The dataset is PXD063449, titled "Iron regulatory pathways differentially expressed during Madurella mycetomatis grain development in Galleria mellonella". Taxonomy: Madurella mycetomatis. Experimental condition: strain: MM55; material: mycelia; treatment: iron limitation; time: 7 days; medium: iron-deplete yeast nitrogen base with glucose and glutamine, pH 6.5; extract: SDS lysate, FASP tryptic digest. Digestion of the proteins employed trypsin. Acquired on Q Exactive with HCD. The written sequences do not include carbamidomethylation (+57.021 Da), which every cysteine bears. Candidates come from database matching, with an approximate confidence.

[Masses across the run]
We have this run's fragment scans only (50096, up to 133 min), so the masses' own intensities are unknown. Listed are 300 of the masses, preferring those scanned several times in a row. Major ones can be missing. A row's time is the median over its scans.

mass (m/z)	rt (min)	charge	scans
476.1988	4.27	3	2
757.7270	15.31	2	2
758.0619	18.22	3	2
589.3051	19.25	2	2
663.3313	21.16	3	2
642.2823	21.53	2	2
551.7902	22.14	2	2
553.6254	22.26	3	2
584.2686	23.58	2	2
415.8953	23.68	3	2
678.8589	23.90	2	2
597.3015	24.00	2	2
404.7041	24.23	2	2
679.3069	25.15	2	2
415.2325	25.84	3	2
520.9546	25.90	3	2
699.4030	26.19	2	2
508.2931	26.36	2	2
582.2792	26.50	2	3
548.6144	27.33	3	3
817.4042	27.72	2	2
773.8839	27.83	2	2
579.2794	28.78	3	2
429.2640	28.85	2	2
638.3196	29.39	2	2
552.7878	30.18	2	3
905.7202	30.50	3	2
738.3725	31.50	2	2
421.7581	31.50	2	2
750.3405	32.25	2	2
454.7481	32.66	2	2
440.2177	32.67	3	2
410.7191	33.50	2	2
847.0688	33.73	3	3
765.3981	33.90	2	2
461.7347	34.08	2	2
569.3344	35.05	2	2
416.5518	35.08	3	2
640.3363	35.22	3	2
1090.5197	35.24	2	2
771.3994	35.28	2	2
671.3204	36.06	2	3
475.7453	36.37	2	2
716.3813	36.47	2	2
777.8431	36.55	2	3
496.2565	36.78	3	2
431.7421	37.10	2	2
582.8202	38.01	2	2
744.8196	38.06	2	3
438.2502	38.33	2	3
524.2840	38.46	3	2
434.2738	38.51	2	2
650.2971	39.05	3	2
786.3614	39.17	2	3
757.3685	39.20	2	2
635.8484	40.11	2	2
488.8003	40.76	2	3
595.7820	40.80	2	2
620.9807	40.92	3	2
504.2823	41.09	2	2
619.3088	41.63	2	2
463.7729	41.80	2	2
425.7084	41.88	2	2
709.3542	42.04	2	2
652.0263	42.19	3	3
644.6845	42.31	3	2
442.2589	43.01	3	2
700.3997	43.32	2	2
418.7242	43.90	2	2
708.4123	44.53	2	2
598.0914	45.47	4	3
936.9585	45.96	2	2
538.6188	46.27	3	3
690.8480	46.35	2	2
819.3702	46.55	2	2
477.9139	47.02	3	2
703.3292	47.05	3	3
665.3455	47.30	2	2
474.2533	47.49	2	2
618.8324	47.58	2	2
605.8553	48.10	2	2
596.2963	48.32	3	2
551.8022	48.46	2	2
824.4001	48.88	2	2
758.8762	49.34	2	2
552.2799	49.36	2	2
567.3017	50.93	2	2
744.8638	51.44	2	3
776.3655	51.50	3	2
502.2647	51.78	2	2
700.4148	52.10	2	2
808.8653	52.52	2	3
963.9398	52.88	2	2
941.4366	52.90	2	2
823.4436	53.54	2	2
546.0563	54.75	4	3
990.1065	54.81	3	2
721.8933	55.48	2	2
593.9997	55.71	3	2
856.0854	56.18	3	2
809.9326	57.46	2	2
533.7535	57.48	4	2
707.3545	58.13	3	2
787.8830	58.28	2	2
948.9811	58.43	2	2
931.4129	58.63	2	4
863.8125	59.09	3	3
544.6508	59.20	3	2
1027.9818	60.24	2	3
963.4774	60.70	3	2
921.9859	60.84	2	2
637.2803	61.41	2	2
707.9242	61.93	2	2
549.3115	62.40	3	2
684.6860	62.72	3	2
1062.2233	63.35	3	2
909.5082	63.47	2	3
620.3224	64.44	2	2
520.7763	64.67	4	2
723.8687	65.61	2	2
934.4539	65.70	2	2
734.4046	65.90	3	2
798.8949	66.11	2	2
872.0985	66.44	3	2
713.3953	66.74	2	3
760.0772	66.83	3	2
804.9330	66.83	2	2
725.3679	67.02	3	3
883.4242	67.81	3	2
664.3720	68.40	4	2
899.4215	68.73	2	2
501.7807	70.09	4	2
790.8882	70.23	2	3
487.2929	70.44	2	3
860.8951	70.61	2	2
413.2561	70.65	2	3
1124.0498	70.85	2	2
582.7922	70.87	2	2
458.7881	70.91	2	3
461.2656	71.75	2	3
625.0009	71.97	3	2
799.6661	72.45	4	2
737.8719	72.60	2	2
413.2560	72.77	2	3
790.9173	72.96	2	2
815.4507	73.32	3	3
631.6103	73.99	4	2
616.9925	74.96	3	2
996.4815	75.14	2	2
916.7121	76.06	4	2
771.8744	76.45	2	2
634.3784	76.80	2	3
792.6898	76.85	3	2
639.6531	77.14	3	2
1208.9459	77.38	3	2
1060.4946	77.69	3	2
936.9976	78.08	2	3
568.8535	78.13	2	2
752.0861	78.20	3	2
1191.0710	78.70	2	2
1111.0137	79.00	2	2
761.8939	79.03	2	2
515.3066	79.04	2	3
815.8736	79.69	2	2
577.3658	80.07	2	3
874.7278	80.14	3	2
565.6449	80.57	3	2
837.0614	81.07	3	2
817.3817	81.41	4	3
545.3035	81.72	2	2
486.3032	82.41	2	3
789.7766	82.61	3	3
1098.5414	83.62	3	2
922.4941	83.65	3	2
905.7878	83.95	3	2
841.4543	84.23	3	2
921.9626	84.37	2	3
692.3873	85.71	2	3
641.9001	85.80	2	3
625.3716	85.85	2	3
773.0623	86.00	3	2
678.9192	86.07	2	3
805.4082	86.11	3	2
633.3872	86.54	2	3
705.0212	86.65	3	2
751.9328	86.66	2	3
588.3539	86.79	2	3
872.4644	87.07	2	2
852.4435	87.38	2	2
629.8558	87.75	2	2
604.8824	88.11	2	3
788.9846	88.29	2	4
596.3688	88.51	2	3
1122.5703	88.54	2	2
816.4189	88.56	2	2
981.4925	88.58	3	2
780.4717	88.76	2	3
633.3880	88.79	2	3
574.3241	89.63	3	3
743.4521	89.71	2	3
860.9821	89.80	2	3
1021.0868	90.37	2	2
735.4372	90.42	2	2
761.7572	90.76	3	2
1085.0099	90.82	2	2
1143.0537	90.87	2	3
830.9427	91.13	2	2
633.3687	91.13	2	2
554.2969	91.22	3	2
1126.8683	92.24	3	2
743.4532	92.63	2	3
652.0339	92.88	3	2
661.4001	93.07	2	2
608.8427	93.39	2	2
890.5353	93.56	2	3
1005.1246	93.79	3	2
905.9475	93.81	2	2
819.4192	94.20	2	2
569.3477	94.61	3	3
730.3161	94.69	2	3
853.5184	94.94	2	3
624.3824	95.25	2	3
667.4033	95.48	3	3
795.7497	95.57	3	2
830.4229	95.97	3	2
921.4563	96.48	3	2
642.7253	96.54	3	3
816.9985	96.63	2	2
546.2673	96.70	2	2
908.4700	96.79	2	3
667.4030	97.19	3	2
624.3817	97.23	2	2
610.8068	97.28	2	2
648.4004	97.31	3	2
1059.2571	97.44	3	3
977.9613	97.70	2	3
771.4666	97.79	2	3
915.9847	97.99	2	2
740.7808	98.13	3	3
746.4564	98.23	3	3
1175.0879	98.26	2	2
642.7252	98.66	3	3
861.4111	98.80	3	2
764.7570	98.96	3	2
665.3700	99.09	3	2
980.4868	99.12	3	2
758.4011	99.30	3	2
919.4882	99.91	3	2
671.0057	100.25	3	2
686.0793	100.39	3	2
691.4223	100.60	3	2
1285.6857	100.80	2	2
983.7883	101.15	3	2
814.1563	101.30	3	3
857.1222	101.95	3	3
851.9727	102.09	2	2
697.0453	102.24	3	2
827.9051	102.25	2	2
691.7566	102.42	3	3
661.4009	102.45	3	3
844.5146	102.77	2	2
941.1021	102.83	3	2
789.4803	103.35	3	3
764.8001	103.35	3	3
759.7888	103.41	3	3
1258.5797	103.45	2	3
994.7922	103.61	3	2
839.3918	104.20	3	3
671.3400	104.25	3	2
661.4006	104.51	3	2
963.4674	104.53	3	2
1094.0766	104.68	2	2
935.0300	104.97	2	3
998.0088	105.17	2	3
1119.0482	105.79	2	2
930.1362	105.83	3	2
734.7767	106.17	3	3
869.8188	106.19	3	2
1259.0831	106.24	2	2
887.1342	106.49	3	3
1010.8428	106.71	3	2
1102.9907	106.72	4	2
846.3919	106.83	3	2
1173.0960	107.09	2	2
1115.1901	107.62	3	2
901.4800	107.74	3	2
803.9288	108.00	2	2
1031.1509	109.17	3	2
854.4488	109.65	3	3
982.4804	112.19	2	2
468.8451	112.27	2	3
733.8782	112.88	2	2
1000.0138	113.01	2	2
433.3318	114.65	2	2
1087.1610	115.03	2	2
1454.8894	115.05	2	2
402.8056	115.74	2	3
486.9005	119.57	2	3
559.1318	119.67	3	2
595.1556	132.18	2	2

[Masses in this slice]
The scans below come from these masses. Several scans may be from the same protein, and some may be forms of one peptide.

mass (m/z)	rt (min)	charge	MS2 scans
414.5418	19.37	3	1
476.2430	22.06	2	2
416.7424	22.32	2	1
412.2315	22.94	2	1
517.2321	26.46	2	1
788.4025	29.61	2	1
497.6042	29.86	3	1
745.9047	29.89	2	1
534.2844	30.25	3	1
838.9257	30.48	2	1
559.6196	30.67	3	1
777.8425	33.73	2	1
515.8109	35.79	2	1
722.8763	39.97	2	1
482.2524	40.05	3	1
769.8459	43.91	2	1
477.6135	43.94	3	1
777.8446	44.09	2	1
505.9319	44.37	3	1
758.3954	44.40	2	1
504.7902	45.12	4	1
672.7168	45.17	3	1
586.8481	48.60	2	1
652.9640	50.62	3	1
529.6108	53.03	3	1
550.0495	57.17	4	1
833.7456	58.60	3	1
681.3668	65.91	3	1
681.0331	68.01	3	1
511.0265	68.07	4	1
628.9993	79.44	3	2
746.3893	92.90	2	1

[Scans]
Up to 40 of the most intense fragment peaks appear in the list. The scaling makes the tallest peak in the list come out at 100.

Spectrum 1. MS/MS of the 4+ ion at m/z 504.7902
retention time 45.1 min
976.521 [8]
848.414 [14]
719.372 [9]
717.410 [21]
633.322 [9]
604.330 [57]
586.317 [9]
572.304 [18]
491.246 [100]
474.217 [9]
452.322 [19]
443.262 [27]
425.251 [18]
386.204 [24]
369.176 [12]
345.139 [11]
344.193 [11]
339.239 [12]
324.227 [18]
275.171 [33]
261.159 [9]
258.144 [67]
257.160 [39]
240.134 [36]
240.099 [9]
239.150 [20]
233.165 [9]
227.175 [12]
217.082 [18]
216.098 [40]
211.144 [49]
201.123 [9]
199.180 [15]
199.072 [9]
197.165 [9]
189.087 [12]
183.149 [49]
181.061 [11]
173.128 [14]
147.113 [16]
Plausible peptides:
1. SQKVEFEKPLILLSEQK - 99%
Source protein: Heat shock protein 60 (MMYC01_201385, A0A175WCI9)
Explained peaks: y4 at 491.25 | y2-NH3 at 258.14 | y5 at 604.33 | int. PL at 211.14 | int. PL-CO at 183.15 | b2 at 216.10 | y2-H2O at 257.16 | y2 at 275.17 | b4 at 443.26 | y3-H2O at 386.20 | y6 at 717.41 | int. KPLI at 452.32 | int. PLI at 324.23 | int. SE at 217.08 | b5 at 572.30 | b4-H2O at 425.25 | y1 at 147.11 | int. LI-CO at 199.18 | b7 at 848.41 | int. LS-CO at 173.13 | int. KPL at 339.24 | int. SE-CO at 189.09 | int. LI at 227.18 | b3 at 344.19 | int. SEQ at 345.14 | y4-NH3 at 474.22 | y5-H2O at 586.32 | b2-NH3 at 199.07 | b6 at 719.37 | int. LS at 201.12

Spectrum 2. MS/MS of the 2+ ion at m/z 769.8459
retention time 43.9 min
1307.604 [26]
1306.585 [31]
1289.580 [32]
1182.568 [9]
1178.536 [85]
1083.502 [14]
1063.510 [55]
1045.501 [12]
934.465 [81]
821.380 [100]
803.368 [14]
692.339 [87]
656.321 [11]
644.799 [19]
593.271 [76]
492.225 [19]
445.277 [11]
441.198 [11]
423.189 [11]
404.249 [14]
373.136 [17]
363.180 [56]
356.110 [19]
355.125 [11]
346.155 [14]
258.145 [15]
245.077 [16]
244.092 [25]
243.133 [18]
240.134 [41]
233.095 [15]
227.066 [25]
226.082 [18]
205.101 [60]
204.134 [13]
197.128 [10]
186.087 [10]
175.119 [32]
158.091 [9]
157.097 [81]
Plausible peptides:
1. TMQDELEVTEGMR - 99%
Source protein: Heat shock protein 60 (MMYC01_201385, A0A175WCI9)
Explained peaks: y7 at 821.38 | y6 at 692.34 | y10 at 1178.54 | y8 at 934.47 | y5 at 593.27 | a2 at 205.10 | y3 at 363.18 | y9 at 1063.51 | y1 at 175.12 | y11 at 1306.59 | int. QD at 244.09 | int. DE-H2O at 227.07 | y11-H2O++ at 644.80 | y4 at 492.23 | int. EL at 243.13 | int. QDE at 373.14 | int. DE at 245.08 | b2 at 233.10 | y7-H2O at 803.37 | y3-NH3 at 346.16 | y9-H2O at 1045.50 | int. QDE-H2O at 355.13 | y1-NH3 at 158.09

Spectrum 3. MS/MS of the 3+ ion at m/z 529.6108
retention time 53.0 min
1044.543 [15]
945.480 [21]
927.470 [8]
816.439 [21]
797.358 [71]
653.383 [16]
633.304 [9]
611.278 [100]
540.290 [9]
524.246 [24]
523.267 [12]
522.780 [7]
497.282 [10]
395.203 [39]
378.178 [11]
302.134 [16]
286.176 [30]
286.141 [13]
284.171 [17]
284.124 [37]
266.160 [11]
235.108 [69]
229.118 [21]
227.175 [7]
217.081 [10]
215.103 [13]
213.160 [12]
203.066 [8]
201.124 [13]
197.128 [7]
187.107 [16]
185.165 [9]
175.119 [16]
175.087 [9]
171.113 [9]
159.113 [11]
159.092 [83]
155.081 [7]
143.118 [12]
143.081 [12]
Plausible peptides:
1. AAVDSVVEYLQQHK - 99%
Source protein: Heat shock protein 60 (MMYC01_201385, A0A175WCI9)
Explained peaks: y3-NH3 at 395.20 | int. VDS-H2O at 284.12 | int. SVV at 286.18 | y6 at 816.44 | y7 at 945.48 | y2 at 284.17 | int. VDS at 302.13 | y5 at 653.38 | y8 at 1044.54 | int. AVD at 286.14 | b2 at 143.08 | y4-NH3 at 523.27 | y2-H2O at 266.16 | y4 at 540.29 | y7-H2O at 927.47 | y8++ at 522.78

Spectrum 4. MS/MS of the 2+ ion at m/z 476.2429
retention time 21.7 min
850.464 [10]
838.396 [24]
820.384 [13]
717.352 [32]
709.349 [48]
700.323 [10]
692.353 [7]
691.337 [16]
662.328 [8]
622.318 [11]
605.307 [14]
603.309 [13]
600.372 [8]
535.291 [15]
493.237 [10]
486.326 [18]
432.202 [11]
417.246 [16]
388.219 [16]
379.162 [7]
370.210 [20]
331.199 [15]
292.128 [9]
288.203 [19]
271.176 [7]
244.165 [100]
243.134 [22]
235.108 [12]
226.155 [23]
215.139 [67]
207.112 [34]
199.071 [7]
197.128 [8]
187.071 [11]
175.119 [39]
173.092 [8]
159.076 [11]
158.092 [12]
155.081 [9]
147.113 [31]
Plausible peptides:
1. IESSFGSPK - 99%
Source protein: Heat shock protein 60 (MMYC01_201385, A0A175WCI9)
Explained peaks: y2 at 244.17 | a2 at 215.14 | y7 at 709.35 | int. SF-CO at 207.11 | y1 at 147.11 | y8 at 838.40 | y2-H2O at 226.16 | b2 at 243.13 | y4-H2O at 370.21 | y4 at 388.22 | y7-H2O at 691.34 | y3 at 331.20 | y5 at 535.29 | y8-H2O at 820.38 | int. SF at 235.11 | y6 at 622.32 | int. SFG at 292.13 | int. SSFG at 379.16

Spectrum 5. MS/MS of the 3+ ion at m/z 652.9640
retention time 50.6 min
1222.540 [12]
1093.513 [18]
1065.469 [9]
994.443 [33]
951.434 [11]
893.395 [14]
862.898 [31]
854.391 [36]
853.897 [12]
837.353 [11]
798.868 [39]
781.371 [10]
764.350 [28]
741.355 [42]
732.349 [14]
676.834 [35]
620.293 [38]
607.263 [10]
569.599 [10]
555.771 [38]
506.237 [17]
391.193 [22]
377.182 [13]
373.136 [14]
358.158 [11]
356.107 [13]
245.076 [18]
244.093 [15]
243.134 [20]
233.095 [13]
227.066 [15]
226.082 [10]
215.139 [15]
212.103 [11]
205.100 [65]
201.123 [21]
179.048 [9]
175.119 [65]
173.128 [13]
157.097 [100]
Against scan 2, this peptide measures about 418.19 Da heavier. The peaks in common include that scan's b2 and y1. Moved by the same mass: scan 2's y3 to 781.37 (y6 here).
Plausible peptides:
1. TMQDELEVTEGMRFDR - 99%
Source protein: Heat shock protein 60 (MMYC01_201385, A0A175WCI9)
Explained peaks: y1 at 175.12 | a2 at 205.10 | y12++ at 741.36 | y13++ at 798.87 | y9++ at 555.77 | y10++ at 620.29 | y14-NH3++ at 854.39 | y11++ at 676.83 | y8-NH3 at 994.44 | y14++ at 862.90 | y6-NH3 at 764.35 | y6++ at 391.19 | int. VT at 201.12 | int. EL at 243.13 | y9-NH3 at 1093.51 | int. DE at 245.08 | y8++ at 506.24 | int. DE-H2O at 227.07 | int. QD at 244.09 | int. EL-CO at 215.14 | y12-H2O++ at 732.35 | int. QDE at 373.14 | y7-NH3 at 893.40 | int. VT-CO at 173.13 | b2 at 233.10 | y14-H2O++ at 853.90 | y10-NH3 at 1222.54 | int. DEL at 358.16 | y6 at 781.37

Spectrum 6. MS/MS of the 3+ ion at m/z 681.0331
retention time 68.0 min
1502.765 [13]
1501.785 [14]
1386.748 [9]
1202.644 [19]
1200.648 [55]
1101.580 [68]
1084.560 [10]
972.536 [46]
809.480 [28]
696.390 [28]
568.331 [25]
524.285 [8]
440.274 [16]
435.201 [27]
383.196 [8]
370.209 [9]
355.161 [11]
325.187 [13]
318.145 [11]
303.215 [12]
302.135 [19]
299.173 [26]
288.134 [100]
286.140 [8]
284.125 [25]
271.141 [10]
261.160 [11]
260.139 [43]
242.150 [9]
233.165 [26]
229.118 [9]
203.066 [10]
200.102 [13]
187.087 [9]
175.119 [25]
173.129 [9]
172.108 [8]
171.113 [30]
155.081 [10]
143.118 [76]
Plausible peptides:
1. GIQAAVDSVVEYLQQHKR - 99%
Source protein: Heat shock protein 60 (MMYC01_201385, A0A175WCI9)
Explained peaks: a2 at 143.12 | y8 at 1101.58 | y9 at 1200.65 | y7 at 972.54 | b2 at 171.11 | y5 at 696.39 | y6 at 809.48 | b3 at 299.17 | y1 at 175.12 | int. VDS-H2O at 284.13 | y4 at 568.33 | int. VDS at 302.14 | y3 at 440.27 | y12 at 1501.79 | int. QA at 200.10 | y2 at 303.22 | y8-NH3 at 1084.56 | int. QAA at 271.14 | int. DS at 203.07 | int. VE at 229.12 | int. IQ at 242.15 | b4 at 370.21 | y11 at 1386.75 | int. QA-CO at 172.11 | int. AVD at 286.14

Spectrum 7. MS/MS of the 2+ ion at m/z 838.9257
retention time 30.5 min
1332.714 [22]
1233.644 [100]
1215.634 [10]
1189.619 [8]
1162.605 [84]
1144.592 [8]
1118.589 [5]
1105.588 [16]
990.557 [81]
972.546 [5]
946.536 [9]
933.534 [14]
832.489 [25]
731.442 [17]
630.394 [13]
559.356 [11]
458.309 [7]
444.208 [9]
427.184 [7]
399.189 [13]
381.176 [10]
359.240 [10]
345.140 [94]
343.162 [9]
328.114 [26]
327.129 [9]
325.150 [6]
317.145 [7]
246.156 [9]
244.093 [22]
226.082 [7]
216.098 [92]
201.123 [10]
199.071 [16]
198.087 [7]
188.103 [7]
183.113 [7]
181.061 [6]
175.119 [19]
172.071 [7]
Plausible peptides:
1. TNEVAGDGTTTATVLAR - 99%
Source protein: Heat shock protein 60 (MMYC01_201385, A0A175WCI9)
Explained peaks: y13 at 1233.64 | b3 at 345.14 | b2 at 216.10 | y12 at 1162.61 | y10 at 990.56 | b3-NH3 at 328.11 | y8 at 832.49 | int. NE at 244.09 | y14 at 1332.71 | y1 at 175.12 | y7 at 731.44 | b2-NH3 at 199.07 | y11 at 1105.59 | y9 at 933.53 | y6 at 630.39 | y5 at 559.36 | y13-H2O at 1215.63 | y3 at 359.24 | int. TV at 201.12 | b4 at 444.21 | y2 at 246.16 | b3-H2O at 327.13 | int. NEV at 343.16 | y12-H2O at 1144.59 | y4 at 458.31 | a3 at 317.15 | b4-NH3 at 427.18 | int. NE-H2O at 226.08 | a2 at 188.10 | int. TV-H2O at 183.11 | b2-H2O at 198.09 | int. NEV-H2O at 325.15 | y10-H2O at 972.55

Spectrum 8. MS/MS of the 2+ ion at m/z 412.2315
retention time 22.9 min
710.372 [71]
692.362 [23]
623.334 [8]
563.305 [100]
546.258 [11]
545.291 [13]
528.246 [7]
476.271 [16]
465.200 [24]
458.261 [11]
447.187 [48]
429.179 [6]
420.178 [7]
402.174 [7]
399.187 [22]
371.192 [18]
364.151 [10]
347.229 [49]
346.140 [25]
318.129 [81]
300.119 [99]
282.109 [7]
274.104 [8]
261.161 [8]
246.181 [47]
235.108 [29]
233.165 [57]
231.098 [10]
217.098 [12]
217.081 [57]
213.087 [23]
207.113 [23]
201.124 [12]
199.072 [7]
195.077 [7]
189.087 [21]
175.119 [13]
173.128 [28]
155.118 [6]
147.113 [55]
Plausible peptides:
1. IFSETVK - 99%
Source protein: Heat shock protein 60 (MMYC01_201385, A0A175WCI9)
Explained peaks: y5 at 563.31 | int. SET-H2O at 300.12 | int. SET at 318.13 | y6 at 710.37 | int. SE at 217.08 | a2 at 233.17 | y1 at 147.11 | y3 at 347.23 | y2 at 246.18 | int. FS at 235.11 | int. TV-CO at 173.13 | int. FSE-H2O at 346.14 | int. FSET at 465.20 | int. FS-CO at 207.11 | y6-H2O at 692.36 | int. ET-H2O at 213.09 | int. SE-CO at 189.09 | y4 at 476.27 | y5-H2O at 545.29 | int. TV at 201.12 | int. FS-H2O at 217.10 | y4-H2O at 458.26 | int. ET at 231.10 | int. FSE at 364.15 | b2 at 261.16 | int. SE-H2O at 199.07

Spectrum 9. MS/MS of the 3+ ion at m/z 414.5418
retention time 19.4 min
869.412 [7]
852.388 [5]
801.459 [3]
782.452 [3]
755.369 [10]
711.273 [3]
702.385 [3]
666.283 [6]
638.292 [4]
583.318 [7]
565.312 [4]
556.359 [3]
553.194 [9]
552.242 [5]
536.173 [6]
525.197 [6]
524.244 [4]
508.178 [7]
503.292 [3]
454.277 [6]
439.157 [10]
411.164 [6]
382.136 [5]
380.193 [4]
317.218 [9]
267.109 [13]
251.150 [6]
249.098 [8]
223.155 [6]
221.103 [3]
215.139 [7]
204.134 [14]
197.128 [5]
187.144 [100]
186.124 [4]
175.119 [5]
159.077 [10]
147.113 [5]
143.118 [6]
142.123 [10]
Plausible peptides:
1. TISANGDEHIGK - 99%
Source protein: Heat shock protein 60 (MMYC01_201385, A0A175WCI9)
Explained peaks: a2 at 187.14 | y2 at 204.13 | int. EH at 267.11 | y7 at 755.37 | int. SA at 159.08 | int. GDEH at 439.16 | y3 at 317.22 | int. EH-H2O at 249.10 | b2 at 215.14 | y5 at 583.32 | y8 at 869.41 | int. HI at 251.15 | int. HI-CO at 223.16 | y4 at 454.28 | y8-NH3 at 852.39 | y1 at 147.11 | int. DEH at 382.14 | b2-H2O at 197.13 | y5-H2O at 565.31 | y2-H2O at 186.12 | int. EHI at 380.19

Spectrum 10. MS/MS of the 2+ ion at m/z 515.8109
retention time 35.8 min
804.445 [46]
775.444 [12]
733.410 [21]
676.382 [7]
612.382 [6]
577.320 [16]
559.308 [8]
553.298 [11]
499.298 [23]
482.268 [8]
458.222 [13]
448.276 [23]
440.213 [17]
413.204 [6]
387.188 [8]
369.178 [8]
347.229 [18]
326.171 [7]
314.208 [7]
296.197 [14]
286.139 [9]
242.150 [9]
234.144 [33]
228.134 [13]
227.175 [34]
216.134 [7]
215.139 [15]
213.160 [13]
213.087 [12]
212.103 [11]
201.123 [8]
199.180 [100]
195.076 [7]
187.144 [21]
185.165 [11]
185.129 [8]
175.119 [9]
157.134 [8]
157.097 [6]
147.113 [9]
Plausible peptides:
1. LLAGVETLSK - 99%
Source protein: Heat shock protein 60 (MMYC01_201385, A0A175WCI9)
Explained peaks: a2 at 199.18 | y8 at 804.45 | b2 at 227.18 | y2 at 234.14 | y4 at 448.28 | int. TL-CO at 187.14 | y7 at 733.41 | y3 at 347.23 | y5 at 577.32 | int. TL at 215.14 | int. AGV at 228.13 | y1 at 147.11 | int. GVE at 286.14 | int. LAG at 242.15 | int. GVET at 387.19 | int. LA at 185.13 | int. LA-CO at 157.13 | int. LS at 201.12 | y5-H2O at 559.31 | y2-H2O at 216.13 | y6 at 676.38 | int. GV at 157.10

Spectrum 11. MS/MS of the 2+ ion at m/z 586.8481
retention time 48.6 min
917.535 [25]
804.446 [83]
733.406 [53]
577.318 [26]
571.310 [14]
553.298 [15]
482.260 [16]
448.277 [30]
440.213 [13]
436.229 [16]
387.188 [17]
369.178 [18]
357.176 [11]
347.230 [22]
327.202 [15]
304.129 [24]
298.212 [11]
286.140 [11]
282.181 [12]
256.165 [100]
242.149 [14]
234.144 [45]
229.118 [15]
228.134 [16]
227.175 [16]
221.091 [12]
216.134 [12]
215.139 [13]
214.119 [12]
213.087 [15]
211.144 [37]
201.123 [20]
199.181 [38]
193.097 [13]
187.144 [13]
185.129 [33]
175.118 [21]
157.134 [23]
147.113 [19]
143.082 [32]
Compared with scan 10, this peptide measures about 142.07 Da heavier. The peaks in common include that scan's y1, y2, y3, y4, y5, y7 and y8.
Plausible peptides:
1. AALLAGVETLSK - 99%
Source protein: Heat shock protein 60 (MMYC01_201385, A0A175WCI9)
Explained peaks: b3 at 256.17 | y8 at 804.45 | y7 at 733.41 | y2 at 234.14 | int. LL-CO at 199.18 | int. AL at 185.13 | b2 at 143.08 | y4 at 448.28 | y5 at 577.32 | y9 at 917.54 | int. AL-CO at 157.13 | y3 at 347.23 | int. LS at 201.12 | y1 at 147.11 | int. GVET at 387.19 | int. AGV at 228.13 | int. LL at 227.18 | int. VE at 229.12 | int. LAG at 242.15 | int. TL at 215.14 | int. TL-CO at 187.14 | y2-H2O at 216.13 | int. ALL at 298.21 | int. GVE at 286.14 | int. AGVE at 357.18

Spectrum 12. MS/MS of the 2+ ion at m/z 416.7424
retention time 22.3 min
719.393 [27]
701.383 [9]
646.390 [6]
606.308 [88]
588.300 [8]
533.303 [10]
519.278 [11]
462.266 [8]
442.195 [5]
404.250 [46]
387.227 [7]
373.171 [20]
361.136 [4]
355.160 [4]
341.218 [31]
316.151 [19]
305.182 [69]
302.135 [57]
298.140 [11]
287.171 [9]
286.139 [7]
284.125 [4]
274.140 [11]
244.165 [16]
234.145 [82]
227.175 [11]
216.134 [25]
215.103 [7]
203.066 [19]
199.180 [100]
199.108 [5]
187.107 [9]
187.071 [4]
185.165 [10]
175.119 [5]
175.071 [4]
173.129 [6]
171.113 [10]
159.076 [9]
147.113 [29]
Plausible peptides:
1. LLSDVASK - 99%
Source protein: Heat shock protein 60 (MMYC01_201385, A0A175WCI9)
Explained peaks: a2 at 199.18 | y6 at 606.31 | y2 at 234.15 | y3 at 305.18 | int. SDV at 302.14 | y4 at 404.25 | y1 at 147.11 | y7 at 719.39 | y2-H2O at 216.13 | int. SDVA at 373.17 | int. LSD at 316.15 | int. SD at 203.07 | b2 at 227.18 | y5 at 519.28 | int. LSD-H2O at 298.14 | int. VA at 171.11 | y3-H2O at 287.17 | int. DV-CO at 187.11 | y7-H2O at 701.38 | int. AS at 159.08 | y6-H2O at 588.30 | int. DV at 215.10 | y4-NH3 at 387.23 | int. DVA at 286.14 | int. SDV-H2O at 284.13 | int. SD-CO at 175.07

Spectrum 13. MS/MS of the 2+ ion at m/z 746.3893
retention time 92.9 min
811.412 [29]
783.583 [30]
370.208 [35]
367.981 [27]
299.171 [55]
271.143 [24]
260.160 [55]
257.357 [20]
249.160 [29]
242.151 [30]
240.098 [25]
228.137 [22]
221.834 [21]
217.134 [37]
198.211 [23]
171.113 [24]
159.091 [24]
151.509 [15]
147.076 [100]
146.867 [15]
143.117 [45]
Against scan 6, this peptide measures about 549.31 Da lighter. Shared peaks include that scan's b2, b3 and b4. Shifted by that mass: that scan's y5 to 147.08 (y1 here), y6 to 260.16 (y2 here).
Plausible peptides:
1. GIQAAVDSVVEYLQ - 85%
2. something else - 15%
Source protein: Heat shock protein 60 (MMYC01_201385, A0A175WCI9)
Explained peaks: y1 at 147.08 | y2 at 260.16 | b3 at 299.17 | a2 at 143.12 | b4 at 370.21 | y2-H2O at 242.15 | b2 at 171.11

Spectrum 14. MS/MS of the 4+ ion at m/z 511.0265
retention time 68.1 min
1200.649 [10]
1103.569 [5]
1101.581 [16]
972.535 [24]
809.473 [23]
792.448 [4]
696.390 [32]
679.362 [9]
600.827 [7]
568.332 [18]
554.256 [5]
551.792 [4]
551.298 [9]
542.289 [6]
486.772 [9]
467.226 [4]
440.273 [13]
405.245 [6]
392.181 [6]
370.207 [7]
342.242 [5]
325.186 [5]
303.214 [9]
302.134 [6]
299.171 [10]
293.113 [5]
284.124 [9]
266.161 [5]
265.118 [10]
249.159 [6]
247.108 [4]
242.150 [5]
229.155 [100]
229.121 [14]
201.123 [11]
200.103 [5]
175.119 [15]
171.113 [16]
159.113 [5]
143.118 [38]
The same neutral mass as scan 6, at another charge and at about the same time. The peaks in common include scan 6's y2, y3, y4, y5, y6, y7, y8 and y9.
Plausible peptides:
1. GIQAAVDSVVEYLQQHKR - 99%
Source protein: Heat shock protein 60 (MMYC01_201385, A0A175WCI9)
Explained peaks: a2 at 143.12 | y5 at 696.39 | y7 at 972.54 | y6 at 809.47 | y4 at 568.33 | y8 at 1101.58 | b2 at 171.11 | y1 at 175.12 | int. VE at 229.12 | y3 at 440.27 | int. VE-CO at 201.12 | b3 at 299.17 | int. EY-CO at 265.12 | y9 at 1200.65 | y7++ at 486.77 | int. VDS-H2O at 284.12 | y8++ at 551.30 | y2 at 303.21 | y5-NH3 at 679.36 | y9++ at 600.83 | b4 at 370.21 | int. VEY at 392.18 | y8-H2O++ at 542.29 | int. VDS at 302.13 | int. HK at 266.16 | int. QA at 200.10 | int. EY at 293.11 | int. IQ at 242.15 | y6-NH3 at 792.45

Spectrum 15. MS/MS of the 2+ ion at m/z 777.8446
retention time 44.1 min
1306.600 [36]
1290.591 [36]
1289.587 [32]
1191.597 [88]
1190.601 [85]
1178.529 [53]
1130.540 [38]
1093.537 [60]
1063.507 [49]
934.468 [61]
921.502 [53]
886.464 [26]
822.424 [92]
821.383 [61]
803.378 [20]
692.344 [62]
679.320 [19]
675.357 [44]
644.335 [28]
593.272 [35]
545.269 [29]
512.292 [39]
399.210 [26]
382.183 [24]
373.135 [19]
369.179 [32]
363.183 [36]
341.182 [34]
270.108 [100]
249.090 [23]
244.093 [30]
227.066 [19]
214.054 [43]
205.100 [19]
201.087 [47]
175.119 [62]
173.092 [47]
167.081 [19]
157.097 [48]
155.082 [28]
Relative to scan 2, the neutral mass is about 16.00 Da heavier. The peaks in common include scan 2's y3, y5, y6, y7, y8, y9, y10 and y11. Shifted by that mass: that scan's b2 to 249.09.
Plausible peptides:
1. TM(ox)QDELEVTEGMR - 99%
Source protein: Heat shock protein 60 (MMYC01_201385, A0A175WCI9)
Explained peaks: y1 at 175.12 | y6 at 692.34 | y8 at 934.47 | y7 at 821.38 | y10 at 1178.53 | y9 at 1063.51 | y11-NH3 isotope at 1290.59 | y3 at 363.18 | y11 at 1306.60 | y5 at 593.27 | y11-NH3 at 1289.59 | b2 at 249.09 | y7-H2O at 803.38 | int. QDE at 373.14

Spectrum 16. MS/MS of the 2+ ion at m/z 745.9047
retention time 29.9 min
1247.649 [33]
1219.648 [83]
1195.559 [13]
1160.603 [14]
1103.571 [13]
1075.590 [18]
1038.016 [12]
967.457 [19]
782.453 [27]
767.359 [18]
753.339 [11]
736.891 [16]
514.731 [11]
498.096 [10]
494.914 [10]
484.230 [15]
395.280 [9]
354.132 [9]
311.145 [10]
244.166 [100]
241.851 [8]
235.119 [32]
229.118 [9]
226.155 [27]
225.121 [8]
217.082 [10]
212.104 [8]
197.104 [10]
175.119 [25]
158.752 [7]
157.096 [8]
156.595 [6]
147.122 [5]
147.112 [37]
Relative to scan 4, this peptide measures about 539.32 Da heavier. Shared peaks include that scan's y1 and y2. Shifted by that mass: that scan's b2 to 782.45 (b7 here).
Plausible peptides:
1. GRNVLIESSFGSPK - 90%
Source protein: Heat shock protein 60 (MMYC01_201385, A0A175WCI9)
Explained peaks: y2 at 244.17 | a12 at 1219.65 | y1 at 147.11 | b12 at 1247.65 | b7 at 782.45 | y2-H2O at 226.16 | a10 at 1075.59 | precursor-H2O++ at 736.89 | b11 at 1160.60 | b10 at 1103.57 | b2-NH3 at 197.10 | b3-NH3 at 311.15

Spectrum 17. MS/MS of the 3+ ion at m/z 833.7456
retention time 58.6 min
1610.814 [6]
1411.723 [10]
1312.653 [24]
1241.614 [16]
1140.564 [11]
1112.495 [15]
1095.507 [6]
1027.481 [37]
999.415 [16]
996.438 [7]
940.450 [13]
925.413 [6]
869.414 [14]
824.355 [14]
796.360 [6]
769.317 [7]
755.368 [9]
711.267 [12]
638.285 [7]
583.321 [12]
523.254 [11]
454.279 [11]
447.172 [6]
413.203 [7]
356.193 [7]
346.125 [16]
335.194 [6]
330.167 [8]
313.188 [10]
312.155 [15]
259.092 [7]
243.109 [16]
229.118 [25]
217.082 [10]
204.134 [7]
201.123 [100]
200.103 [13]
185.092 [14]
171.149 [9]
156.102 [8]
Relative to scan 9, the neutral mass is about 1257.61 Da heavier. Recurring here: that scan's y2, y4, y5, y7 and y8.
Plausible peptides:
1. DITTSEEIAQVATISANGDEHIGK - 99%
Source protein: Heat shock protein 60 (MMYC01_201385, A0A175WCI9)
Explained peaks: a2 at 201.12 | y10 at 1027.48 | b2 at 229.12 | y13 at 1312.65 | int. ANG at 243.11 | y12 at 1241.61 | int. SEE at 346.13 | b3-H2O at 312.16 | y8 at 869.41 | int. AQ at 200.10 | y9 at 940.45 | y5 at 583.32 | y11 at 1140.56 | y4 at 454.28 | int. SE at 217.08 | y14 at 1411.72 | y7 at 755.37 | b3 at 330.17 | int. EE at 259.09 | b4-H2O at 413.20 | y2 at 204.13 | y16 at 1610.81 | int. TSEE at 447.17
Probably co-isolated: VVNQLLTEMDGMTSK (2+), giving b3 at 313.19 | y3 at 335.19 | y5 at 523.25 | y6 at 638.29 | y9 at 999.42 | y10 at 1112.50

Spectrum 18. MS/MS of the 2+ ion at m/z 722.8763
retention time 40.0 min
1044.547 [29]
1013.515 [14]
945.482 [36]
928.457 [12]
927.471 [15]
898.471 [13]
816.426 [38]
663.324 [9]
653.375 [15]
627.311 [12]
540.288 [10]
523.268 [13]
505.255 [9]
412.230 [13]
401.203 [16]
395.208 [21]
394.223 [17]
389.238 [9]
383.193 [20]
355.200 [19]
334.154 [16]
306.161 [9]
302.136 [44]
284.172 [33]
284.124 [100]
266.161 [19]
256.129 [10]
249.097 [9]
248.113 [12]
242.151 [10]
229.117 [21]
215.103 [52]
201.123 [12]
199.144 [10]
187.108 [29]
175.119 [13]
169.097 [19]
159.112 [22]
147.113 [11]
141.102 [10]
Against scan 3, the neutral mass is about 142.07 Da lighter. The peaks in common include scan 3's y2, y4, y5, y7 and y8.
Plausible peptides:
1. VDSVVEYLQQHK - 99%
Source protein: Heat shock protein 60 (MMYC01_201385, A0A175WCI9)
Explained peaks: b3-H2O at 284.12 | b2 at 215.10 | b3 at 302.14 | y7 at 945.48 | y2 at 284.17 | a2 at 187.11 | y8 at 1044.55 | y3-NH3 at 395.21 | int. VE at 229.12 | b4-H2O at 383.19 | y2-H2O at 266.16 | y3-H2O at 394.22 | b4 at 401.20 | y5 at 653.38 | y7-H2O at 927.47 | y3 at 412.23 | y7-NH3 at 928.46 | int. VE-CO at 201.12 | y1 at 147.11 | int. VV at 199.14 | y4 at 540.29 | int. LQ at 242.15

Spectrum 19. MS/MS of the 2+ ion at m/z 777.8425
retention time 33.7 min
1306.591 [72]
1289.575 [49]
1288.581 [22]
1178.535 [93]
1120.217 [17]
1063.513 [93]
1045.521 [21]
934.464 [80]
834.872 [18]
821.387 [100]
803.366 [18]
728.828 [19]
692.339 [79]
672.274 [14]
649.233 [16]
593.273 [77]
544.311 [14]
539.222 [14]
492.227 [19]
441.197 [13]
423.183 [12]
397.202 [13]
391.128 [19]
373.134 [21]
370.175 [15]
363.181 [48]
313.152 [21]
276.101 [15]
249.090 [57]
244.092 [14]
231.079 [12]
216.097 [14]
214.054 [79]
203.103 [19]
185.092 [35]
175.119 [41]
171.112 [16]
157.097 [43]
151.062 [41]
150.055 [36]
The same precursor as scan 15, but 10 min earlier. Shared peaks include scan 15's y3, y5, y6, y7, y8, y9, y10 and y11.
Plausible peptides:
1. TM(ox)QDELEVTEGMR - 99%
Source protein: Heat shock protein 60 (MMYC01_201385, A0A175WCI9)
Explained peaks: y7 at 821.39 | y9 at 1063.51 | y10 at 1178.54 | y8 at 934.46 | y6 at 692.34 | y5 at 593.27 | y11 at 1306.59 | b2 at 249.09 | y11-NH3 at 1289.58 | y3 at 363.18 | y1 at 175.12 | b2-CH4SO at 185.09 | y11-H2O at 1288.58 | b3-CH4SO at 313.15 | int. QDE at 373.13 | y4 at 492.23 | int. M(ox)QD at 391.13 | y7-H2O at 803.37 | int. M(ox)Q at 276.10 | int. QD-CO at 216.10 | int. QD at 244.09 | b2-H2O at 231.08

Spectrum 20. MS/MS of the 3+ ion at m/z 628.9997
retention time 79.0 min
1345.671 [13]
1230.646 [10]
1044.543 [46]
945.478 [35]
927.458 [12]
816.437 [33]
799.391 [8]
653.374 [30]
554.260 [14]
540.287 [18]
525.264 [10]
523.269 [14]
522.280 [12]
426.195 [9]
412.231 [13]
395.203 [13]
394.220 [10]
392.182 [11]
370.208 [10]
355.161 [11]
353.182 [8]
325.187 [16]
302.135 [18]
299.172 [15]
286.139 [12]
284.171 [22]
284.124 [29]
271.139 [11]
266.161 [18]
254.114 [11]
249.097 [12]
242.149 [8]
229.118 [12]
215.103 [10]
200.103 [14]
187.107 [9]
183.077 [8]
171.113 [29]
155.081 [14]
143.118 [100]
Against scan 14, the neutral mass is about 156.10 Da lighter. Shared peaks include scan 14's b2, b3 and b4. Shifted by that mass: scan 14's y3 to 284.17 (y2 here), y4 to 412.23 (y3 here), y5 to 540.29 (y4 here), y6 to 653.37 (y5 here), y7 to 816.44 (y6 here).
Plausible peptides:
1. GIQAAVDSVVEYLQQHK - 99%
Source protein: Heat shock protein 60 (MMYC01_201385, A0A175WCI9)
Explained peaks: a2 at 143.12 | y8 at 1044.54 | y7 at 945.48 | y6 at 816.44 | y5 at 653.37 | b2 at 171.11 | int. VDS-H2O at 284.12 | y2 at 284.17 | int. VDS at 302.14 | y2-H2O at 266.16 | y4 at 540.29 | b3 at 299.17 | y4-NH3 at 523.27 | int. QA at 200.10 | y3 at 412.23 | y11 at 1345.67 | y3-NH3 at 395.20 | y7-H2O at 927.46 | int. AVD at 286.14 | int. VE at 229.12 | y4-H2O at 522.28 | int. QAA at 271.14 | int. VEY at 392.18 | int. VD at 215.10 | y3-H2O at 394.22 | y10 at 1230.65 | b4 at 370.21 | int. SV at 187.11 | b4-NH3 at 353.18 | int. IQ at 242.15

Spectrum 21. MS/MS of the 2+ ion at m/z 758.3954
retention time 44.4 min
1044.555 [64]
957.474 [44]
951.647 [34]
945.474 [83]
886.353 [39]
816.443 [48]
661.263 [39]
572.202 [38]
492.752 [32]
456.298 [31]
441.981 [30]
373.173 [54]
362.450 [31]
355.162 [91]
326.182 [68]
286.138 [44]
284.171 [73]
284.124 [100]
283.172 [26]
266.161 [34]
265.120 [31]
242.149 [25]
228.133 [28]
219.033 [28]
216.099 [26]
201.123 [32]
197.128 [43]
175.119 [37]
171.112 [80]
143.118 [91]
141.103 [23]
Against scan 3, this peptide measures about 71.03 Da lighter. The peaks in common include that scan's y2, y6, y7 and y8.
Plausible peptides:
1. AVDSVVEYLQQHK - 99%
Source protein: Heat shock protein 60 (MMYC01_201385, A0A175WCI9)
Explained peaks: a2 at 143.12 | b4-H2O at 355.16 | y7 at 945.47 | b2 at 171.11 | y2 at 284.17 | y8 at 1044.56 | b4 at 373.17 | y6 at 816.44 | b3 at 286.14 | y2-H2O at 266.16 | int. LQ at 242.15

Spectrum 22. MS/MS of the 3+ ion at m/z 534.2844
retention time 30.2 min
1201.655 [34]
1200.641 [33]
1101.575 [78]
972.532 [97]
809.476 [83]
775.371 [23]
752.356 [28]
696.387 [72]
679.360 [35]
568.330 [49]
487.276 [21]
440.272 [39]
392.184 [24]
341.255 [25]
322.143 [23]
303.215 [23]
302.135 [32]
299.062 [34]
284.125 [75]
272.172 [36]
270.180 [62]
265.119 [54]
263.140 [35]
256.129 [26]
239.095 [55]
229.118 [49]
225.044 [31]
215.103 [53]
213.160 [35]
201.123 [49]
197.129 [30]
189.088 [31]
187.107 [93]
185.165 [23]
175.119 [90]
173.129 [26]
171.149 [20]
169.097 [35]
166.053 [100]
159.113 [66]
Compared with scan 18, the neutral mass is about 156.09 Da heavier. Recurring here: that scan's b2 and b3. Shifted by that mass: scan 18's y1 to 303.22 (y2 here), y2 to 440.27 (y3 here), y3 to 568.33 (y4 here), y4 to 696.39 (y5 here), y5 to 809.48 (y6 here).
Plausible peptides:
1. VDSVVEYLQQHKR - 99%
Source protein: Heat shock protein 60 (MMYC01_201385, A0A175WCI9)
Explained peaks: y7 at 972.53 | a2 at 187.11 | y1 at 175.12 | y6 at 809.48 | y8 at 1101.58 | b3-H2O at 284.13 | y5 at 696.39 | b2 at 215.10 | y4 at 568.33 | int. VE at 229.12 | int. VE-CO at 201.12 | y3 at 440.27 | y5-NH3 at 679.36 | y9 isotope at 1201.66 | y9 at 1200.64 | b3 at 302.14 | int. VEY at 392.18 | y2 at 303.22

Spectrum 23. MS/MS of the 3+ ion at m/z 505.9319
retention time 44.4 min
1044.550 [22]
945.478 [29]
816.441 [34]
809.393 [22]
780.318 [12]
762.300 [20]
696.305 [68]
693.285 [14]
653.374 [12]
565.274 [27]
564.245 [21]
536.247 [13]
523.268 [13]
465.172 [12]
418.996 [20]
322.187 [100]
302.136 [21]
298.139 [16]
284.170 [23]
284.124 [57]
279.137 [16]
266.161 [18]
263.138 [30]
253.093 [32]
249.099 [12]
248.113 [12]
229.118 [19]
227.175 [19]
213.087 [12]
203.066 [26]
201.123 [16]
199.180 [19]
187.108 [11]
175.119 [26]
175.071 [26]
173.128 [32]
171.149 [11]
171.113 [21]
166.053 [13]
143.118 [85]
Same neutral mass as scan 21, at another charge and at about the same time. The peaks in common include that scan's b2, y2, y6, y7 and y8.
Plausible peptides:
1. AVDSVVEYLQQHK - 99%
Source protein: Heat shock protein 60 (MMYC01_201385, A0A175WCI9)
Explained peaks: a2 at 143.12 | int. VDS-H2O at 284.12 | y6 at 816.44 | y7 at 945.48 | y2 at 284.17 | y8 at 1044.55 | int. VDS at 302.14 | b2 at 171.11 | y2-H2O at 266.16 | y4-NH3 at 523.27 | y5 at 653.37

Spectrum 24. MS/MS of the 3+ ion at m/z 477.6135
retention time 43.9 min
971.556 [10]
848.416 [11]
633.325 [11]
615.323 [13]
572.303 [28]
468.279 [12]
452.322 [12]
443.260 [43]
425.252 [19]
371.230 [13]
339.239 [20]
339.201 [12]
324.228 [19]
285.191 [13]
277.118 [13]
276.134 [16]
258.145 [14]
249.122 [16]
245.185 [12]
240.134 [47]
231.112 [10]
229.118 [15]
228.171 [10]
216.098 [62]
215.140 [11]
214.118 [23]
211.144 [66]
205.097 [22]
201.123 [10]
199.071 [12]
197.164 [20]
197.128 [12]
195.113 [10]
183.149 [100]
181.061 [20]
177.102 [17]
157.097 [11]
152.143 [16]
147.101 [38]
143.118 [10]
Compared with scan 1, this peptide measures about 585.31 Da lighter. The peaks in common include scan 1's b2, b4, b5 and b7.
Plausible peptides:
1. SQKVEFEKPLIL - 85%
2. something else - 15%
Source protein: Heat shock protein 60 (MMYC01_201385, A0A175WCI9)
Explained peaks: b2 at 216.10 | b4 at 443.26 | b5 at 572.30 | int. KPL at 339.24 | b4-H2O at 425.25 | int. PLI at 324.23 | y2 at 245.19 | int. KPLI at 452.32 | int. EKPL at 468.28 | b2-NH3 at 199.07 | b7 at 848.42

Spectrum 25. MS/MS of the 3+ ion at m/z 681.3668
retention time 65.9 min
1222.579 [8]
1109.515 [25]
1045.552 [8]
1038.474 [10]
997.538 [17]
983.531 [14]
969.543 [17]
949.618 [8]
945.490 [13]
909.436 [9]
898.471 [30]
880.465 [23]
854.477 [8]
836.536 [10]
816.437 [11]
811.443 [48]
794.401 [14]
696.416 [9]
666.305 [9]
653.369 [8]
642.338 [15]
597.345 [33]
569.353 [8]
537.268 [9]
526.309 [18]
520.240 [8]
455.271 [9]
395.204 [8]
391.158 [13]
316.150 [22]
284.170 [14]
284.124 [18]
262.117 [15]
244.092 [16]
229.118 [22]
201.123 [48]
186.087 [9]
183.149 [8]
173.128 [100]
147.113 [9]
Plausible peptides:
1. RGIQAAVDSVVEYLQQHK as its M+1 isotope - 99%
Source protein: Heat shock protein 60 (MMYC01_201385, A0A175WCI9)
Explained peaks: b8 at 811.44 | b6 at 597.35 | b9 at 898.47 | b9-H2O at 880.47 | b5 at 526.31 | a10 at 969.54 | b10 at 997.54 | b8-NH3 at 794.40 | y2 at 284.17 | y7 at 945.49 | y6 at 816.44 | b7 at 696.42 | y1 at 147.11 | b4 at 455.27 | y3-NH3 at 395.20 | a6 at 569.35 | y5 at 653.37

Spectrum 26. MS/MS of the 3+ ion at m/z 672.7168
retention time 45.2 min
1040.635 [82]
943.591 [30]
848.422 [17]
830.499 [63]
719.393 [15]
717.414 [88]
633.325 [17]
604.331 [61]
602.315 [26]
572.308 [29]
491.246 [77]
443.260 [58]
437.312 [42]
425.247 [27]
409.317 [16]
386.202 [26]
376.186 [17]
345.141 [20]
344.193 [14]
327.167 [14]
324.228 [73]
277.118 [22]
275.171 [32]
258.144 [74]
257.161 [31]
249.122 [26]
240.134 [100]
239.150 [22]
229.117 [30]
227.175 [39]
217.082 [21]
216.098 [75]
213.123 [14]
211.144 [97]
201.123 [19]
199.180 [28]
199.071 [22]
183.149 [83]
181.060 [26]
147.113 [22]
Same neutral mass as scan 1, in a different charge state and at about the same time. Recurring here: scan 1's b4, b5, b7, y1, y2, y4, y5 and y6.
Plausible peptides:
1. SQKVEFEKPLILLSEQK - 99%
Source protein: Heat shock protein 60 (MMYC01_201385, A0A175WCI9)
Explained peaks: int. PL at 211.14 | y6 at 717.41 | int. PL-CO at 183.15 | y9 at 1040.64 | y4 at 491.25 | b2 at 216.10 | y2-NH3 at 258.14 | int. PLI at 324.23 | y7 at 830.50 | y5 at 604.33 | b4 at 443.26 | int. PLIL at 437.31 | int. LI at 227.18 | y2 at 275.17 | y2-H2O at 257.16 | int. VE at 229.12 | y8 at 943.59 | b5 at 572.31 | int. LI-CO at 199.18 | b4-H2O at 425.25 | int. EF-CO at 249.12 | y3-H2O at 386.20 | y1 at 147.11 | int. EF at 277.12 | b2-NH3 at 199.07 | int. SE at 217.08 | int. SEQ at 345.14 | int. LS at 201.12 | int. VEF at 376.19 | b7 at 848.42 | b3 at 344.19 | b3-NH3 at 327.17

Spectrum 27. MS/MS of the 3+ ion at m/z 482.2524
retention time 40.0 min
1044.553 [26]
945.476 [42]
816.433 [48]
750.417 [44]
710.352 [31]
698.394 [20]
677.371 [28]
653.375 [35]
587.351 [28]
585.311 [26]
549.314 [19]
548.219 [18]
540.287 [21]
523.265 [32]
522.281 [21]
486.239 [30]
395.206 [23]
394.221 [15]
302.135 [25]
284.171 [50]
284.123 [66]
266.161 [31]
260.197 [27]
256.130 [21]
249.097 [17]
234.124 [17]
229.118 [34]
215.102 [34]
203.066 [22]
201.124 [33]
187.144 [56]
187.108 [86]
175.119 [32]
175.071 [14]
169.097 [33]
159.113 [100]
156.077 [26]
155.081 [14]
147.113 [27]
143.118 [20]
Same neutral mass as scan 18, in a different charge state and at about the same time. Recurring here: scan 18's b2, b3, y1, y2, y4, y5, y7 and y8.
Plausible peptides:
1. VDSVVEYLQQHK - 99%
Source protein: Heat shock protein 60 (MMYC01_201385, A0A175WCI9)
Explained peaks: a2 at 187.11 | b3-H2O at 284.12 | y2 at 284.17 | y6 at 816.43 | y7 at 945.48 | y5 at 653.38 | b2 at 215.10 | y4-NH3 at 523.27 | y2-H2O at 266.16 | y1 at 147.11 | y8 at 1044.55 | b3 at 302.14 | y3-NH3 at 395.21 | y4 at 540.29 | y4-H2O at 522.28 | y3-H2O at 394.22

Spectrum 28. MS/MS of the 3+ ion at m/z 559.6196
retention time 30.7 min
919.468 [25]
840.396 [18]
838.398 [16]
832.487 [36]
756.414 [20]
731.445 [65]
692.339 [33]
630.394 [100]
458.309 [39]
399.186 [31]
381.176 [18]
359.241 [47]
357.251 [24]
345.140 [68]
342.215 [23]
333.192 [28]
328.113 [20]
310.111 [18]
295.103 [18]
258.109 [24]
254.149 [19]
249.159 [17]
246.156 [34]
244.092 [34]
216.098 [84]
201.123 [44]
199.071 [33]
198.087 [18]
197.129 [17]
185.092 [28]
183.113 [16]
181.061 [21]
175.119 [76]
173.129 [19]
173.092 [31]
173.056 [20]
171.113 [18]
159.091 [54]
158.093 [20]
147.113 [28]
The same neutral mass as scan 7, in a different charge state and at about the same time. Recurring here: that scan's b3, y1, y2, y3, y4, y6, y7 and y8.
Plausible peptides:
1. TNEVAGDGTTTATVLAR - 99%
Source protein: Heat shock protein 60 (MMYC01_201385, A0A175WCI9)
Explained peaks: y6 at 630.39 | b2 at 216.10 | y1 at 175.12 | b3 at 345.14 | y7 at 731.45 | y3 at 359.24 | int. TV at 201.12 | y4 at 458.31 | y8 at 832.49 | int. NE at 244.09 | y2 at 246.16 | b2-NH3 at 199.07 | int. TA at 173.09 | y3-NH3 at 342.22 | int. GD at 173.06 | y1-NH3 at 158.09 | b3-NH3 at 328.11 | int. TV-CO at 173.13 | b2-H2O at 198.09 | int. VA at 171.11 | int. TV-H2O at 183.11

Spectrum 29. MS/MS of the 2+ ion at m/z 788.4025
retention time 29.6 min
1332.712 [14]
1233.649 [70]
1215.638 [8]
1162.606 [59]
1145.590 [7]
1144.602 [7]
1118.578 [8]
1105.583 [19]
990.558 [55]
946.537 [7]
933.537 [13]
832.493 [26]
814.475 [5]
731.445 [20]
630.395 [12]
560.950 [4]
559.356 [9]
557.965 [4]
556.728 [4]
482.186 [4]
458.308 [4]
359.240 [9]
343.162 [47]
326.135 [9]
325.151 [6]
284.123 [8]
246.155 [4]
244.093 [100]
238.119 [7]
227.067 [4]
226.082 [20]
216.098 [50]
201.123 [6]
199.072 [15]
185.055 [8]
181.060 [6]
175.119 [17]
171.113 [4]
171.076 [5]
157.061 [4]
Against scan 7, this peptide measures about 101.05 Da lighter. Recurring here: scan 7's y7, y8, y9, y10, y11, y12, y13 and y14. Shifted by that mass: that scan's b3 to 244.09 (b2 here), b4 to 343.16 (b3 here).
Plausible peptides:
1. NEVAGDGTTTATVLAR - 99%
Source protein: Heat shock protein 60 (MMYC01_201385, A0A175WCI9)
Explained peaks: b2 at 244.09 | y13 at 1233.65 | y12 at 1162.61 | y10 at 990.56 | a2 at 216.10 | b3 at 343.16 | y8 at 832.49 | y7 at 731.45 | b2-H2O at 226.08 | y11 at 1105.58 | y1 at 175.12 | y14 at 1332.71 | y9 at 933.54 | y6 at 630.40 | y3 at 359.24 | y5 at 559.36 | b3-NH3 at 326.14 | y13-H2O at 1215.64 | y12-NH3 at 1145.59 | y12-H2O at 1144.60 | b3-H2O at 325.15 | int. TV at 201.12 | y8-H2O at 814.48 | b2-NH3 at 227.07 | y4 at 458.31 | int. VA at 171.11 | y2 at 246.16

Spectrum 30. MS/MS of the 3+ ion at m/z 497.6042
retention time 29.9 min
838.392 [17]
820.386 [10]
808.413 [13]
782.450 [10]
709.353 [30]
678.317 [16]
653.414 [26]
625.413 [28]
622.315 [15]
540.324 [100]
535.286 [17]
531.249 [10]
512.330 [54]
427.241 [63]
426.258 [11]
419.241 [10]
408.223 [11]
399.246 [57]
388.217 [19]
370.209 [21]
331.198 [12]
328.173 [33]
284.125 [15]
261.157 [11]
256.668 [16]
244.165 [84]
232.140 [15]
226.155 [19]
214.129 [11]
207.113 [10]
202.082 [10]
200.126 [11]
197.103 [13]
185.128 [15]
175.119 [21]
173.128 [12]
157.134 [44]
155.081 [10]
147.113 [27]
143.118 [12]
The same neutral mass as scan 16, in a different charge state and at about the same time. Recurring here: scan 16's b7, y1 and y2.
Plausible peptides:
1. GRNVLIESSFGSPK - 99%
Source protein: Heat shock protein 60 (MMYC01_201385, A0A175WCI9)
Explained peaks: b5 at 540.32 | y2 at 244.17 | b4 at 427.24 | a4 at 399.25 | a5 at 512.33 | b3 at 328.17 | y7 at 709.35 | a6 at 625.41 | y1 at 147.11 | b6 at 653.41 | y4-H2O at 370.21 | y2-H2O at 226.16 | y4 at 388.22 | y5 at 535.29 | y8 at 838.39 | y6 at 622.32 | b2-NH3 at 197.10 | y3 at 331.20 | b2 at 214.13 | b7 at 782.45 | y8-H2O at 820.39

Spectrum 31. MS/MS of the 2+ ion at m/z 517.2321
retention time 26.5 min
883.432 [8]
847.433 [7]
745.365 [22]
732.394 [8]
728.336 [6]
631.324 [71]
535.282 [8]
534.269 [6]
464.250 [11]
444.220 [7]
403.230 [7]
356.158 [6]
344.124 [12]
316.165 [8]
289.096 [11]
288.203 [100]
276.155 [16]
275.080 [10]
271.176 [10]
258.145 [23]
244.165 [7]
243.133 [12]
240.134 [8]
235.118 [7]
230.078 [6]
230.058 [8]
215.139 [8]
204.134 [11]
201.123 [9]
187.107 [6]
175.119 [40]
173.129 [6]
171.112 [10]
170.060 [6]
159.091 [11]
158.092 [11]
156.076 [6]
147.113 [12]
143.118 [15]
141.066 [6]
Plausible peptides:
1. AGCNPMDLR - 99%
Source protein: Heat shock protein 60 (MMYC01_201385, A0A175WCI9)
Explained peaks: y2 at 288.20 | y5 at 631.32 | y1 at 175.12 | y6 at 745.37 | b3 at 289.10 | y1-NH3 at 158.09 | y2-NH3 at 271.18 | int. CN at 275.08 | y5++ at 316.17 | y3 at 403.23 | y6-NH3 at 728.34 | y4 at 534.27

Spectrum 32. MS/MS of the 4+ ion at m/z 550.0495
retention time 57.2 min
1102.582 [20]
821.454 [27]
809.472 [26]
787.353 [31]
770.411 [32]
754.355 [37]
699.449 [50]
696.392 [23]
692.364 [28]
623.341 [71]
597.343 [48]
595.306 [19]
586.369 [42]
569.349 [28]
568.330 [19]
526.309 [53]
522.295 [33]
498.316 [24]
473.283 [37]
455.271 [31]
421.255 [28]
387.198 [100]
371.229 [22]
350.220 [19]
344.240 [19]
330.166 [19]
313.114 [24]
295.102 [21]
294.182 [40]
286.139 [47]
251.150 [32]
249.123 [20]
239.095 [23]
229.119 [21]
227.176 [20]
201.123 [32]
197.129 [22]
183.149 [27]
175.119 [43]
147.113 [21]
Against scan 6, this peptide measures about 156.09 Da heavier. Shared peaks include scan 6's y1, y4, y5 and y6. Moved by the same mass: that scan's b3 to 455.27 (b4 here), b4 to 526.31 (b5 here).
Plausible peptides:
1. RGIQAAVDSVVEYLQQHKR - 90%
Source protein: Heat shock protein 60 (MMYC01_201385, A0A175WCI9)
Explained peaks: b5 at 526.31 | b6 at 597.34 | y1 at 175.12 | b4 at 455.27 | a6 at 569.35 | y6 at 809.47 | a5 at 498.32 | y5 at 696.39 | y4 at 568.33

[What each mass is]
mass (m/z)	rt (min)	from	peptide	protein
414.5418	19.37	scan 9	TISANGDEHIGK	Heat shock protein 60 (A0A175WCI9)
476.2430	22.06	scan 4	IESSFGSPK	Heat shock protein 60 (A0A175WCI9)
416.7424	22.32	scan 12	LLSDVASK	Heat shock protein 60 (A0A175WCI9)
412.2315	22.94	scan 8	IFSETVK	Heat shock protein 60 (A0A175WCI9)
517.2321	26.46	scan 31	AGCNPMDLR	Heat shock protein 60 (A0A175WCI9)
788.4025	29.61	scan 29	NEVAGDGTTTATVLAR	Heat shock protein 60 (A0A175WCI9)
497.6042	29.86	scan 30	GRNVLIESSFGSPK	Heat shock protein 60 (A0A175WCI9)
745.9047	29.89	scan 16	GRNVLIESSFGSPK	Heat shock protein 60 (A0A175WCI9)
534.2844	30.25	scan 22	VDSVVEYLQQHKR	Heat shock protein 60 (A0A175WCI9)
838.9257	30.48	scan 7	TNEVAGDGTTTATVLAR	Heat shock protein 60 (A0A175WCI9)
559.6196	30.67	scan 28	TNEVAGDGTTTATVLAR	Heat shock protein 60 (A0A175WCI9)
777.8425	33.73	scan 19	TM(ox)QDELEVTEGMR	Heat shock protein 60 (A0A175WCI9)
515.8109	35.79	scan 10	LLAGVETLSK	Heat shock protein 60 (A0A175WCI9)
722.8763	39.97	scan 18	VDSVVEYLQQHK	Heat shock protein 60 (A0A175WCI9)
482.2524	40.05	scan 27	VDSVVEYLQQHK	Heat shock protein 60 (A0A175WCI9)
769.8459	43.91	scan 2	TMQDELEVTEGMR	Heat shock protein 60 (A0A175WCI9)
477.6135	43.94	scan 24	SQKVEFEKPLIL	Heat shock protein 60 (A0A175WCI9)
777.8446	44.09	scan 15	TM(ox)QDELEVTEGMR	Heat shock protein 60 (A0A175WCI9)
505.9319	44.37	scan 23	AVDSVVEYLQQHK	Heat shock protein 60 (A0A175WCI9)
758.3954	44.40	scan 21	AVDSVVEYLQQHK	Heat shock protein 60 (A0A175WCI9)
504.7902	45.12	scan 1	SQKVEFEKPLILLSEQK	Heat shock protein 60 (A0A175WCI9)
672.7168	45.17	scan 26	SQKVEFEKPLILLSEQK	Heat shock protein 60 (A0A175WCI9)
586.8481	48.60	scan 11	AALLAGVETLSK	Heat shock protein 60 (A0A175WCI9)
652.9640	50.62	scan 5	TMQDELEVTEGMRFDR	Heat shock protein 60 (A0A175WCI9)
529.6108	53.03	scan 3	AAVDSVVEYLQQHK	Heat shock protein 60 (A0A175WCI9)
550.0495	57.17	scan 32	RGIQAAVDSVVEYLQQHKR	Heat shock protein 60 (A0A175WCI9)
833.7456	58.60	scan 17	DITTSEEIAQVATISANGDEHIGK	Heat shock protein 60 (A0A175WCI9)
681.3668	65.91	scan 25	RGIQAAVDSVVEYLQQHK as its M+1 isotope	Heat shock protein 60 (A0A175WCI9)
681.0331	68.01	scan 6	GIQAAVDSVVEYLQQHKR	Heat shock protein 60 (A0A175WCI9)
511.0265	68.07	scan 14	GIQAAVDSVVEYLQQHKR	Heat shock protein 60 (A0A175WCI9)
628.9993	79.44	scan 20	GIQAAVDSVVEYLQQHK	Heat shock protein 60 (A0A175WCI9)
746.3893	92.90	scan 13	GIQAAVDSVVEYLQ	Heat shock protein 60 (A0A175WCI9)

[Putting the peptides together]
- Scans 1, 2, 3, 4, 5, 6, 7, 8, 9, 10, 11, 12, 13, 14, 15, 16, 17, 18, 19, 20, 21, 22, 23, 24, 25, 26, 27, 28, 29, 30, 31 and 32: 24 peptides of Heat shock protein 60 (MMYC01_201385, A0A175WCI9). These scans cover residues 40-51, 61-74, 99-123, 125-131, 135-186, 208-223 and 236-252 of its 581 residues.